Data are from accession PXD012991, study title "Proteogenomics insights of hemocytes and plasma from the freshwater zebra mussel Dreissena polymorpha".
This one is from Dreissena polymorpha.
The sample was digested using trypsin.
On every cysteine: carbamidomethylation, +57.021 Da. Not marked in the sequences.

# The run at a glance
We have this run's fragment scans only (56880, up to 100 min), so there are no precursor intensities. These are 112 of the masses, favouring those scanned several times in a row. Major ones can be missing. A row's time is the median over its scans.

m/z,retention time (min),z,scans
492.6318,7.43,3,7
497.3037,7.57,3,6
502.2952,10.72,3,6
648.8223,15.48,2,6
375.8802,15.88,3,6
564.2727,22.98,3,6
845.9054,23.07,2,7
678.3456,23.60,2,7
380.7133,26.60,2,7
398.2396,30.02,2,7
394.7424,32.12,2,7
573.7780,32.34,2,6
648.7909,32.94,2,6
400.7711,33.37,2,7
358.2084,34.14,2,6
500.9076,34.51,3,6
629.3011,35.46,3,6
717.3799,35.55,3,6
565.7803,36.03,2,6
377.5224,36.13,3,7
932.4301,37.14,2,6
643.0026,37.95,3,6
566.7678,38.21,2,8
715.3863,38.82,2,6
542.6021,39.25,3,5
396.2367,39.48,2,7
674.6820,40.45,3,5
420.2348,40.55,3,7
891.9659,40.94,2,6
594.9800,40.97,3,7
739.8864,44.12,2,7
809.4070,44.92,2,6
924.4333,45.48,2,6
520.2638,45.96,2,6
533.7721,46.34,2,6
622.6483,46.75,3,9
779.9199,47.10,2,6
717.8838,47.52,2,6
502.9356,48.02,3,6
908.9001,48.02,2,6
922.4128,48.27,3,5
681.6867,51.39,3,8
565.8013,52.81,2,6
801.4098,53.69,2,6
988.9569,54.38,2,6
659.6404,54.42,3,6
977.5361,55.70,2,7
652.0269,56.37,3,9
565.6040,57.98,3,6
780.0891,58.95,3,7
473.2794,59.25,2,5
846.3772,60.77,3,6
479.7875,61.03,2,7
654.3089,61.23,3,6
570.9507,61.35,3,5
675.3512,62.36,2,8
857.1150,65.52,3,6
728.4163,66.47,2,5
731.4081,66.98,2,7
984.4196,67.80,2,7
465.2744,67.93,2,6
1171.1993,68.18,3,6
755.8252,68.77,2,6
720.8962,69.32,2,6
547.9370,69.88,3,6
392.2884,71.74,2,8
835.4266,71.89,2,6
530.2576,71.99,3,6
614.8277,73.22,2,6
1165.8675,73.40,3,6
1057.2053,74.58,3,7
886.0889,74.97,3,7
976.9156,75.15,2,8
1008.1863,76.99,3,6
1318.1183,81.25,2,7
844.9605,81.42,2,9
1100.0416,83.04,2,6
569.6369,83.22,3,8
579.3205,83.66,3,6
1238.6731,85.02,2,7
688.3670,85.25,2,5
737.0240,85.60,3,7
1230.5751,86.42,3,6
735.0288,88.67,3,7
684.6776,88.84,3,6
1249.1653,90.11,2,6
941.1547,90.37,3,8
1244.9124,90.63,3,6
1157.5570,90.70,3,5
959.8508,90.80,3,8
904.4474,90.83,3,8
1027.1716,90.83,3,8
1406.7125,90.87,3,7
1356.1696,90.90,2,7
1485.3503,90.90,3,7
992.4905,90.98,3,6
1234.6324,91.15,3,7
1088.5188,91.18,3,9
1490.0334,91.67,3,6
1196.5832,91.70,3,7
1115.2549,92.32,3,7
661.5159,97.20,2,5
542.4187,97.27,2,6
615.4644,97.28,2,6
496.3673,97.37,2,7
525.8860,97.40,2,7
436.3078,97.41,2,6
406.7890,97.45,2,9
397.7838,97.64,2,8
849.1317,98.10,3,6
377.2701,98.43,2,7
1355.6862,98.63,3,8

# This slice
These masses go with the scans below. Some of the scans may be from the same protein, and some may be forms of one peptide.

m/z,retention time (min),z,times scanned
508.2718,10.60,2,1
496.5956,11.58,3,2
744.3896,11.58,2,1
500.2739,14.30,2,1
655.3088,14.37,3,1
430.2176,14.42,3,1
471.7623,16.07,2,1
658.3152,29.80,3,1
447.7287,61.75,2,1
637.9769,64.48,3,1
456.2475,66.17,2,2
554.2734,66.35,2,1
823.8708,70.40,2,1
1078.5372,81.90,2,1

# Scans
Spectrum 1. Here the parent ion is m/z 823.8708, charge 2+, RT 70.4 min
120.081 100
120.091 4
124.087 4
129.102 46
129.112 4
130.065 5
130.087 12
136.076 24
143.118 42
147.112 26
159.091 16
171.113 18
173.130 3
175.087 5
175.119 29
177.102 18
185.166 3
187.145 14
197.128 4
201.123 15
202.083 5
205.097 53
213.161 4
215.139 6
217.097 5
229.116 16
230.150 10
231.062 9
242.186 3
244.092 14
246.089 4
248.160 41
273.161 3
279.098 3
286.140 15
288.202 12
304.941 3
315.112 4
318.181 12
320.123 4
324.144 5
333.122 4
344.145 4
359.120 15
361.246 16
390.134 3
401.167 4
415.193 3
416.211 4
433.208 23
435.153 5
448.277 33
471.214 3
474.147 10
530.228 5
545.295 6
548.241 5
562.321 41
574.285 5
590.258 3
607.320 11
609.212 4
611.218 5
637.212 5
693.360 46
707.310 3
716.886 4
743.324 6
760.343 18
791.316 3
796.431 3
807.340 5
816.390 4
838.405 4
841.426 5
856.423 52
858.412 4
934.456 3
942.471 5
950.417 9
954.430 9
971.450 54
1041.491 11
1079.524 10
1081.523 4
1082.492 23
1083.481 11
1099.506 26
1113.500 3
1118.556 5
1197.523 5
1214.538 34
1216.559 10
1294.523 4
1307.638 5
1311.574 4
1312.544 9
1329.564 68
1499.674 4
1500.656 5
Top hit: FGIDDQDYMNSLTK - 99%
From: 1-phosphatidylinositol-5-phosphate 4-kinase (DPMN_061127, A0A9D4HI43)
Annotation: 120.081 is imm F; 129.102 is y1-H2O+; 130.087 is y1-NH3+; 136.076 is imm Y; 143.118 is internal-GI-CO; 147.112 is y1+; 171.113 is internal-GI; 173.130 is internal-SL-CO; 177.102 is a2+; 187.145 is internal-LT-CO; 197.128 is internal-LT-H2O; 201.123 is internal-SL; 202.083 is internal-NS; 205.097 is b2+; 215.139 is internal-LT; 229.116 is internal-ID; 230.150 is y2-H2O+; 231.062 is internal-DD; 244.092 is internal-DQ; 246.089 is internal-MN; 248.160 is y2+; 279.098 is internal-DY; 286.140 is internal-GID; 315.112 is internal-MNS-H2O; 318.181 is b3+; 333.122 is internal-MNS; 344.145 is internal-IDD; 359.120 is internal-DDQ; 361.246 is y3+; 401.167 is internal-GIDD; 416.211 is internal-NSLT; 433.208 is b4+; 448.277 is y4+; 474.147 is internal-DDQD; 530.228 is b5-H2O+; 545.295 is y5-NH3+; 548.241 is b5+; 562.321 is y5+; 693.360 is y6+; 791.316 is b7+; 838.405 is y7-H2O+; 856.423 is y7+; 954.430 is y8-NH3+; 971.450 is y8+; 1082.492 is y9-NH3+; 1099.506 is y9+; 1214.538 is y10+; 1312.544 is y11-NH3+; 1329.564 is y11+; 1499.674 is y13+

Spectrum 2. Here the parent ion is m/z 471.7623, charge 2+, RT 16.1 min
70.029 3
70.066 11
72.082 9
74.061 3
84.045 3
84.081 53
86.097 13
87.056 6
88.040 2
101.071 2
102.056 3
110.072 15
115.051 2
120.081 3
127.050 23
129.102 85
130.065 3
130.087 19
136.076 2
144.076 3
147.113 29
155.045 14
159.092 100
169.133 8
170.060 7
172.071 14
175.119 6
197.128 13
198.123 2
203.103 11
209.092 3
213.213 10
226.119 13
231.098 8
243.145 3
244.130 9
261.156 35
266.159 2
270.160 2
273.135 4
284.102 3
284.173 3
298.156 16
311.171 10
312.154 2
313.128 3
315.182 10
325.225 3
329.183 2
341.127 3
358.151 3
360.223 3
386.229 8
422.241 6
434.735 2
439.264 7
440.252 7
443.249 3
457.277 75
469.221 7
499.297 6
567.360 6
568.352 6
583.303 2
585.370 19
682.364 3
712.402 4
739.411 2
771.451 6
Top hit: GNWKPVNK - 99%
From: Uncharacterized protein (DPMN_088750, A0A9D4QWS8)
Annotation: 70.066 is imm P; 72.082 is imm V; 84.081 is imm K-NH3; 87.056 is imm N; 129.102 is y1-H2O+; 130.087 is y1-NH3+; 144.076 is a2+; 147.113 is y1+; 155.045 is b2-NH3+; 159.092 is imm W; 169.133 is internal-PV-CO; 172.071 is b2+; 197.128 is internal-PV; 243.145 is y2-H2O+; 244.130 is y2-NH3+; 261.156 is y2+; 311.171 is internal-PVN; 315.182 is internal-WK; 325.225 is internal-KPV; 341.127 is b3-NH3+; 358.151 is b3+; 360.223 is y3+; 386.229 is y6++; 434.735 is y7-NH3++; 439.264 is y4-H2O+; 440.252 is y4-NH3+; 443.249 is y7++; 457.277 is y4+; 469.221 is b4-NH3+; 583.303 is b5+; 585.370 is y5+; 682.364 is b6+; 771.451 is y6+

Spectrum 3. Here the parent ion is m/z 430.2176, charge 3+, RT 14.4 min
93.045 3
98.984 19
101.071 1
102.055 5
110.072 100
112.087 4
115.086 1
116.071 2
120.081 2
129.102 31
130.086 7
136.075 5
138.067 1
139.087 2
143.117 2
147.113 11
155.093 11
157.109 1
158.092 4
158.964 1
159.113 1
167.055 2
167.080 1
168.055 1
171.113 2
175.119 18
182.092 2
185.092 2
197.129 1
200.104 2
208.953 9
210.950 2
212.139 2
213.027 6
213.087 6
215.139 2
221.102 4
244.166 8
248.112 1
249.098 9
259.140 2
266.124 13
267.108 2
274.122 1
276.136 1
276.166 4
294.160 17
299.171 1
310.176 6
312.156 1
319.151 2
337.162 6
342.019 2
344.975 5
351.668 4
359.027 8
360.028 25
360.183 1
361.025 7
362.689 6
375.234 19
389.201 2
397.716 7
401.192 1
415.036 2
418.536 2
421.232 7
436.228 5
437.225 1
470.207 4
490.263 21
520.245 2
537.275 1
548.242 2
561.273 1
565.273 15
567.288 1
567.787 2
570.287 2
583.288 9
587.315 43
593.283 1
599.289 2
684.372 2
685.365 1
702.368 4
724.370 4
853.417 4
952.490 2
Top hit: HQAVEHPDVTR - 99%
From: Microsomal glutathione S-transferase 1 (DPMN_103312, A0A9D4JZ27)
Annotation: 101.071 is imm Q; 102.055 is imm E; 110.072 is imm H; 112.087 is imm R-NH3; 143.117 is internal-AV-CO; 157.109 is y1-H2O+; 158.092 is y1-NH3+; 171.113 is internal-AV; 175.119 is y1+; 185.092 is internal-PD-CO; 200.104 is internal-QA; 213.087 is internal-PD; 248.112 is b2-H2O+; 249.098 is b2-NH3+; 259.140 is y2-NH3+; 266.124 is b2+; 267.108 is internal-EH; 276.166 is y2+; 294.160 is y5++; 299.171 is internal-QAV; 312.156 is internal-PDV; 319.151 is b3-H2O+; 337.162 is b3+; 351.668 is b6++; 362.689 is y6++; 375.234 is y3+; 436.228 is b4+; 490.263 is y4+; 537.275 is a5+; 548.242 is b5-NH3+; 565.273 is b5+; 567.288 is y10-H2O++; 567.787 is y10-NH3++; 570.287 is y5-NH3+; 587.315 is y5+; 724.370 is y6+; 853.417 is y7+; 952.490 is y8+

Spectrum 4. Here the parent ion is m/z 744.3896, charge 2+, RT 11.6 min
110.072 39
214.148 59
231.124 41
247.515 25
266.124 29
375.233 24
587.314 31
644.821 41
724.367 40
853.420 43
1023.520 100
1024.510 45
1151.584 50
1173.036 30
Against scan 3, this peptide measures about 199.13 Da heavier. The peaks in common include scan 3's y3+, y5+, y6+ and y7+.
Top hit: AKHQAVEHPDVTR - 99%
From: Microsomal glutathione S-transferase 1 (DPMN_103312, A0A9D4JZ27)
Annotation: 110.072 is imm H; 266.124 is internal-HQ; 375.233 is y3+; 587.314 is y5+; 644.821 is y11++; 724.367 is y6+; 853.420 is y7+; 1023.520 is y9+; 1151.584 is y10+

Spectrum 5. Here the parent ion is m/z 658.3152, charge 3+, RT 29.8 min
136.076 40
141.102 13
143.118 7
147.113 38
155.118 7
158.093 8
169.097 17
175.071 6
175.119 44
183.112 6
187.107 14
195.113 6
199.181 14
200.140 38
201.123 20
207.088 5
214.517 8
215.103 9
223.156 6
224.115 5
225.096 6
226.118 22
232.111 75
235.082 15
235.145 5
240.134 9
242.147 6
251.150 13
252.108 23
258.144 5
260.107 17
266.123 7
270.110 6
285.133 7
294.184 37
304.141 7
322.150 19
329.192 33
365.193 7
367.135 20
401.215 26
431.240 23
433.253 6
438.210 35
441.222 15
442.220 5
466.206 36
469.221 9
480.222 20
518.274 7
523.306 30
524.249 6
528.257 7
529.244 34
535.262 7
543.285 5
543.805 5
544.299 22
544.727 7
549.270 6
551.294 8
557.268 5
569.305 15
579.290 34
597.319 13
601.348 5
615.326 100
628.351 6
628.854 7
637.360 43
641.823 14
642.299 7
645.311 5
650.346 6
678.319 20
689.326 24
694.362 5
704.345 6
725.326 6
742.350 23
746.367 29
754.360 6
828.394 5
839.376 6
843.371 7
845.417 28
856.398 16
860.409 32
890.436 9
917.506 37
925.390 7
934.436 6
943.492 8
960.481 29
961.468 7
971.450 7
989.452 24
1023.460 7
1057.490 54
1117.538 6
Top hit: VDNHLYNKENMPSHFK - 99%
From: 1-phosphatidylinositol-5-phosphate 4-kinase (DPMN_061127, A0A9D4HI43)
Annotation: 136.076 is imm Y; 147.113 is y1+; 187.107 is a2+; 215.103 is b2+; 225.096 is b4-NH3++; 294.184 is y2+; 304.141 is internal-PSH-H2O; 322.150 is internal-PSH; 365.193 is internal-NHL; 367.135 is internal-DNH; 431.240 is y3+; 438.210 is a4+; 466.206 is b4+; 469.221 is internal-PSHF; 480.222 is internal-DNHL; 518.274 is y4+; 528.257 is internal-NHLY; 551.294 is a5+; 557.268 is b9++; 579.290 is b5+; 597.319 is y5-H2O+; 615.326 is y5+; 689.326 is y11-NH3++; 725.326 is b6-NH3+; 742.350 is b6+; 746.367 is y6+; 839.376 is b7-NH3+; 843.371 is y7-NH3+; 856.398 is b7+; 860.409 is y7+; 971.450 is y8-H2O+; 989.452 is y8+; 1117.538 is y9+

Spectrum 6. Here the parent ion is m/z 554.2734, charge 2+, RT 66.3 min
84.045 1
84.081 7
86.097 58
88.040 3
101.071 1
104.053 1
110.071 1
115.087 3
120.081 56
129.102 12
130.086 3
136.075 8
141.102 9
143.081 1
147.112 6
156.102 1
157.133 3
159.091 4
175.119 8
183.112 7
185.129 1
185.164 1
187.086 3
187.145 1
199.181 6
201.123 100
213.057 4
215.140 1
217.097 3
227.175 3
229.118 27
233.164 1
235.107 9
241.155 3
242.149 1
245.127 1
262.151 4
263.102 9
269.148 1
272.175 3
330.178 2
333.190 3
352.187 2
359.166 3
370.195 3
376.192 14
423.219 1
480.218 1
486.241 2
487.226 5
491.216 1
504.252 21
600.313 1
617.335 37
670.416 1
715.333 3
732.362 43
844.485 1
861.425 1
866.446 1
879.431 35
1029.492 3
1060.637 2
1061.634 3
Top hit: DLFDLQNSR - 99%
From: Uncharacterized protein (DPMN_088750, A0A9D4QWS8)
Annotation: 84.045 is imm Q-NH3; 86.097 is imm L/I; 88.040 is a1+; 101.071 is imm Q; 120.081 is imm F; 175.119 is y1+; 201.123 is a2+; 229.118 is b2+; 235.107 is internal-FD-CO; 242.149 is internal-LQ; 245.127 is y2-NH3+; 262.151 is y2+; 263.102 is internal-FD; 359.166 is y3-NH3+; 486.241 is y4-H2O+; 487.226 is y4-NH3+; 491.216 is b4+; 504.252 is y4+; 600.313 is y5-NH3+; 617.335 is y5+; 715.333 is b6-NH3+; 732.362 is b6+; 861.425 is y7-H2O+; 879.431 is y7+

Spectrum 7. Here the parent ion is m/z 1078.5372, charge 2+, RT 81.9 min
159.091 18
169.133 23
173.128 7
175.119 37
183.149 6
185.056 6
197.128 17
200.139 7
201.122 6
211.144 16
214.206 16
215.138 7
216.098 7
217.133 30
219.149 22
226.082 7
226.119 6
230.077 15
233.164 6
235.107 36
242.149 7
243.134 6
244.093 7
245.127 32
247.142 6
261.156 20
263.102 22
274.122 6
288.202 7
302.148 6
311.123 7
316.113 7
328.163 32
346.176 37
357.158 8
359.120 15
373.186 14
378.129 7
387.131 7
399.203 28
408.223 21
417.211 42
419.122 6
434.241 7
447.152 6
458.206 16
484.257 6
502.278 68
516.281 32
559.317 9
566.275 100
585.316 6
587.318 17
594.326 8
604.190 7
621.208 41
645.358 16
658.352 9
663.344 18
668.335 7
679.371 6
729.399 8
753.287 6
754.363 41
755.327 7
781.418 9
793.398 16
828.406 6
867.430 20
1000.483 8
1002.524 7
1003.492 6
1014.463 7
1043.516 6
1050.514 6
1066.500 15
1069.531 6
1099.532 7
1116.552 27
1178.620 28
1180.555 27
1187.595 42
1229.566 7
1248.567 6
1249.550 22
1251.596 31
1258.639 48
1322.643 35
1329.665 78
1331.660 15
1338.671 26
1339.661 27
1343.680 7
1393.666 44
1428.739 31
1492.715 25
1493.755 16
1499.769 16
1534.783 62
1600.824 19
Top hit: FVPFTAVAAANCINIPFM[+15.9949]R isolated at M+1 - 90%
From: Sideroflexin-1 (DPMN_168174, A0A9D4IVP2)
Annotation: 175.119 is y1+; 219.149 is a2+; 242.149 is internal-AVA; 247.142 is b2+; 328.163 is internal-AAAN; 346.176 is internal-PFT; 417.211 is internal-PFTA; 502.278 is y4-CH4SO+; 516.281 is internal-PFTAV; 566.275 is y4+; 587.318 is internal-PFTAVA; 663.344 is b6+; 679.371 is y5+; 729.399 is y6-CH4SO+; 793.398 is y6+; 1066.500 is y8+; 1069.531 is p-NH3++; 1116.552 is y9-CH4SO+; 1180.555 is y9+; 1187.595 is y10-CH4SO+; 1251.596 is y10+; 1322.643 is y11+; 1329.665 is y12-CH4SO+; 1393.666 is y12+; 1428.739 is y13-CH4SO+; 1492.715 is y13+; 1499.769 is y14-CH4SO+; 1600.824 is y15-CH4SO+

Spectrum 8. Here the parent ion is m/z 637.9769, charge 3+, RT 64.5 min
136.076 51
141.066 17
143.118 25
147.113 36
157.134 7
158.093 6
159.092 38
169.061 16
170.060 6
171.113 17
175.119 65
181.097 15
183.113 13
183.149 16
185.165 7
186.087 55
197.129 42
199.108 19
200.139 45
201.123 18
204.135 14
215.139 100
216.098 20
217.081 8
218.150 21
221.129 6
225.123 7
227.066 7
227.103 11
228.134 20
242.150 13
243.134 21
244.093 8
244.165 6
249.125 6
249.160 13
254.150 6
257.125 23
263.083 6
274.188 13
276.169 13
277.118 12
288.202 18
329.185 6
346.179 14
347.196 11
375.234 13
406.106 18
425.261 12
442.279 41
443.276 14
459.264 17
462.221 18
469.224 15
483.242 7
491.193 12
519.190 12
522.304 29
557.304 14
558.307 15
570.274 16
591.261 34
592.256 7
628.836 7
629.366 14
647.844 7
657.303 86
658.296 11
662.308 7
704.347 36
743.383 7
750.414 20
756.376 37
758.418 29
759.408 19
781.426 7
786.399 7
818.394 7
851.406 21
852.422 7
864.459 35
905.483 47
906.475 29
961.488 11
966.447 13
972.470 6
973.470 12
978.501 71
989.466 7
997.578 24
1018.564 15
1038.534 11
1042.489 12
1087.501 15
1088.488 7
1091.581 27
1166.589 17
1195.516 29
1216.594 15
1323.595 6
Top hit: ELPTFKDNDFLEDEAK isolated at M+1 - 99%
From: 1-phosphatidylinositol-5-phosphate 4-kinase (DPMN_061127, A0A9D4HI43)
Annotation: 147.113 is y1+; 200.139 is y2-H2O+; 201.123 is y2-NH3+; 215.139 is a2+; 218.150 is y2+; 225.123 is b2-H2O+; 243.134 is b2+; 329.185 is y3-H2O+; 346.179 is internal-PTF; 347.196 is y3+; 459.264 is internal-LPTF; 462.221 is y4+; 591.261 is y5+; 662.308 is y11++; 704.347 is y6+; 851.406 is y7+; 966.447 is y8+; 1042.489 is b9-H2O+; 1195.516 is y10+; 1323.595 is y11+

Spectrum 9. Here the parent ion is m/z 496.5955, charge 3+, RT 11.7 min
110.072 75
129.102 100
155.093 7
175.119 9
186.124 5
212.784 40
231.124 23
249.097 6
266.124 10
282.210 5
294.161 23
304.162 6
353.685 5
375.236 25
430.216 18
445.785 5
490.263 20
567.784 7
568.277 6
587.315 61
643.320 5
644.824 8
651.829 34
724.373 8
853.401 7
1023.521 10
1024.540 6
The same neutral mass as scan 4, at another charge and at about the same time. The peaks in common include that scan's y3+, y5+, y6+, y9+ and y11++.
Top hit: AKHQAVEHPDVTR - 99%
From: Microsomal glutathione S-transferase 1 (DPMN_103312, A0A9D4JZ27)
Annotation: 110.072 is imm H; 175.119 is y1+; 266.124 is internal-HQ; 294.161 is y5++; 353.685 is y6-H2O++; 375.236 is y3+; 430.216 is y11+++; 490.263 is y4+; 567.784 is y10-NH3++; 587.315 is y5+; 644.824 is y11++; 724.373 is y6+; 1023.521 is y9+

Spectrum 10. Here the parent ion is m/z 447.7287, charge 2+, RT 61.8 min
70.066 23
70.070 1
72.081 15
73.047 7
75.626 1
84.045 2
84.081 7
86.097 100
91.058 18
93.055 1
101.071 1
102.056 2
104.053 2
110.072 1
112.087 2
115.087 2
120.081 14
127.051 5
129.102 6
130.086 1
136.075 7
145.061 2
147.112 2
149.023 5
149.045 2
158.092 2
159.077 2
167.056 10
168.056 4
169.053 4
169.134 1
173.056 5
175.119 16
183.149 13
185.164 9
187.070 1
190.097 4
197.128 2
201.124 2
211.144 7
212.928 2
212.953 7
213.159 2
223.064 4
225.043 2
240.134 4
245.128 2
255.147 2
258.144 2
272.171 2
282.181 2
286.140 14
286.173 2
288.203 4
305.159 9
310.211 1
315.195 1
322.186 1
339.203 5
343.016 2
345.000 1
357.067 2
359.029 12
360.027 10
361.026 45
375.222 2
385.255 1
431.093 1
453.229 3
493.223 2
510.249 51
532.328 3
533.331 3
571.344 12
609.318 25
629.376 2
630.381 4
Top hit: GDLVGMFR - 99%
From: omega-amidase (DPMN_085894, A0A9D3YHU6)
Annotation: 72.081 is imm V; 86.097 is imm L/I; 104.053 is imm M; 112.087 is imm R-NH3; 120.081 is imm F; 145.061 is a2+; 158.092 is y1-NH3+; 173.056 is b2+; 175.119 is y1+; 185.164 is internal-LV-CO; 213.159 is internal-LV; 258.144 is a3+; 286.140 is b3+; 305.159 is y5++; 322.186 is y2+; 453.229 is y3+; 493.223 is y4-NH3+; 510.249 is y4+; 609.318 is y5+

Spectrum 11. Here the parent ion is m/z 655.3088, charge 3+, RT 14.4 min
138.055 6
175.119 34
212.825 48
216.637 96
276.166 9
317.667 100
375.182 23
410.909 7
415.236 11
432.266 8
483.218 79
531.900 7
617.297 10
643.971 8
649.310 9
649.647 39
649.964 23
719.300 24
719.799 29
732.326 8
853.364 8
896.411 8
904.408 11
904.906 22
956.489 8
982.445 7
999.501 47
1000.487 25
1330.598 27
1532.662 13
Top hit: LKERPMEDSEDSDTRR - 90%
From: Uncharacterized protein (DPMN_088750, A0A9D4QWS8)
Annotation: 175.119 is y1+; 216.637 is y3++; 317.667 is y5++; 375.182 is y6++; 415.236 is y3-NH3+; 432.266 is y3+; 483.218 is y8++; 531.900 is y13+++; 617.297 is y5-NH3+; 649.310 is p-H2O+++; 719.300 is y12++; 719.799 is y12++ isotope; 732.326 is y6-NH3+; 853.364 is y14-NH3++; 999.501 is b8+; 1330.598 is b11+; 1532.662 is b13+

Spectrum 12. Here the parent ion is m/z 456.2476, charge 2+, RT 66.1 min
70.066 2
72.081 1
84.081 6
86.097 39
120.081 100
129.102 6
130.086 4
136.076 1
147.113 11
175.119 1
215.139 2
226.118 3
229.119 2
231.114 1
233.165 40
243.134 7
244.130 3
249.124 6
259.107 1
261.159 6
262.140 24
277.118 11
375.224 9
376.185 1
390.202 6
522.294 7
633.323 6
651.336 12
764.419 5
Top hit: FLEFIDK - 99%
From: 1-phosphatidylinositol-5-phosphate 4-kinase (DPMN_061127, A0A9D4HI43)
Annotation: 84.081 is imm K-NH3; 86.097 is imm L/I; 120.081 is imm F; 129.102 is y1-H2O+; 130.086 is y1-NH3+; 147.113 is y1+; 215.139 is internal-LE-CO; 229.119 is internal-ID; 233.165 is a2+; 243.134 is internal-LE; 244.130 is y2-H2O+; 249.124 is internal-EF-CO; 259.107 is internal-EF-H2O; 261.159 is b2+; 262.140 is y2+; 277.118 is internal-EF; 375.224 is y3+; 376.185 is internal-FID; 390.202 is b3+; 522.294 is y4+; 633.323 is y5-H2O+; 651.336 is y5+; 764.419 is y6+

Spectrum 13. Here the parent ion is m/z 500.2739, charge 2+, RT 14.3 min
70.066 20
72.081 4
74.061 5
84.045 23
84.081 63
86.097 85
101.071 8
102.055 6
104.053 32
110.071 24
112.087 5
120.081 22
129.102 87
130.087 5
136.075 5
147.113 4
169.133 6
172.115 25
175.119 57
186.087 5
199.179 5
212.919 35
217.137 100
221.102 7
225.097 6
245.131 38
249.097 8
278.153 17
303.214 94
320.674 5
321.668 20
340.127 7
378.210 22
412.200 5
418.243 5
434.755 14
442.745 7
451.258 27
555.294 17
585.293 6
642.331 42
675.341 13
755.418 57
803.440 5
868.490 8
Top hit: MLLSHDKR - 99%
From: 1-phosphatidylinositol-5-phosphate 4-kinase (DPMN_061127, A0A9D4HI43)
Annotation: 84.081 is imm K-NH3; 86.097 is imm L/I; 104.053 is imm M; 110.071 is imm H; 112.087 is imm R-NH3; 175.119 is y1+; 217.137 is a2+; 225.097 is internal-SH; 245.131 is b2+; 278.153 is y4++; 303.214 is y2+; 321.668 is y5++; 340.127 is internal-SHD; 378.210 is y6++; 418.243 is y3+; 434.755 is y7++; 555.294 is y4+; 642.331 is y5+; 755.418 is y6+; 868.490 is y7+

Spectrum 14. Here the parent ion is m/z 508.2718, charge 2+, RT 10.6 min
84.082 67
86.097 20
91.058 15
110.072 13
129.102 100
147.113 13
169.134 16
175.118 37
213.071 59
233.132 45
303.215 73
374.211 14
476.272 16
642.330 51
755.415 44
Against scan 13, the neutral mass is about 16.00 Da heavier. Shared peaks include scan 13's y1+, y2+, y5+ and y6+.
Top hit: M[+15.9949]LLSHDKR - 98%
From: 1-phosphatidylinositol-5-phosphate 4-kinase (DPMN_061127, A0A9D4HI43)
Annotation: 84.082 is imm K-NH3; 86.097 is imm L/I; 110.072 is imm H; 175.118 is y1+; 233.132 is a2+; 303.215 is y2+; 374.211 is b3+; 476.272 is p-CH4SO++; 642.330 is y5+; 755.415 is y6+

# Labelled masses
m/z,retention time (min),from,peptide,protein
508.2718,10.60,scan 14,M[+15.9949]LLSHDKR,1-phosphatidylinositol-5-phosphate 4-kinase (A0A9D4HI43)
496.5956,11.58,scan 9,AKHQAVEHPDVTR,Microsomal glutathione S-transferase 1 (A0A9D4JZ27)
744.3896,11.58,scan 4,AKHQAVEHPDVTR,Microsomal glutathione S-transferase 1 (A0A9D4JZ27)
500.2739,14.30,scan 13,MLLSHDKR,1-phosphatidylinositol-5-phosphate 4-kinase (A0A9D4HI43)
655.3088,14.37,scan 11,LKERPMEDSEDSDTRR,Uncharacterized protein (A0A9D4QWS8)
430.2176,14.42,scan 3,HQAVEHPDVTR,Microsomal glutathione S-transferase 1 (A0A9D4JZ27)
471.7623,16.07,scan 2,GNWKPVNK,Uncharacterized protein (A0A9D4QWS8)
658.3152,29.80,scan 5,VDNHLYNKENMPSHFK,1-phosphatidylinositol-5-phosphate 4-kinase (A0A9D4HI43)
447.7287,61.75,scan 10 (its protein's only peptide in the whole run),GDLVGMFR,omega-amidase (A0A9D3YHU6) (rests on one peptide)
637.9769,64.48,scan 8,ELPTFKDNDFLEDEAK isolated at M+1,1-phosphatidylinositol-5-phosphate 4-kinase (A0A9D4HI43)
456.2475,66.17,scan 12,FLEFIDK,1-phosphatidylinositol-5-phosphate 4-kinase (A0A9D4HI43)
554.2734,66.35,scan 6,DLFDLQNSR,Uncharacterized protein (A0A9D4QWS8)
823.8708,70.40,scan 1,FGIDDQDYMNSLTK,1-phosphatidylinositol-5-phosphate 4-kinase (A0A9D4HI43)
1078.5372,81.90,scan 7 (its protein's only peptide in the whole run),FVPFTAVAAANCINIPFM[+15.9949]R isolated at M+1,Sideroflexin-1 (A0A9D4IVP2) (rests on one peptide)

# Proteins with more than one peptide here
- Scans 1, 5, 8, 12, 13 and 14: 5 peptides of 1-phosphatidylinositol-5-phosphate 4-kinase (DPMN_061127, A0A9D4HI43). These scans cover residues 67-82, 98-111, 126-133, 221-236 and 401-407 of its 410 residues.
- Scans 2, 6 and 11: 3 peptides of Uncharacterized protein (DPMN_088750, A0A9D4QWS8). These scans cover residues 244-251 and 294-318 of its 371 residues.
- Scans 3, 4 and 9: 2 peptides of Microsomal glutathione S-transferase 1 (DPMN_103312, A0A9D4JZ27). These scans cover residues 55-67 of its 148 residues.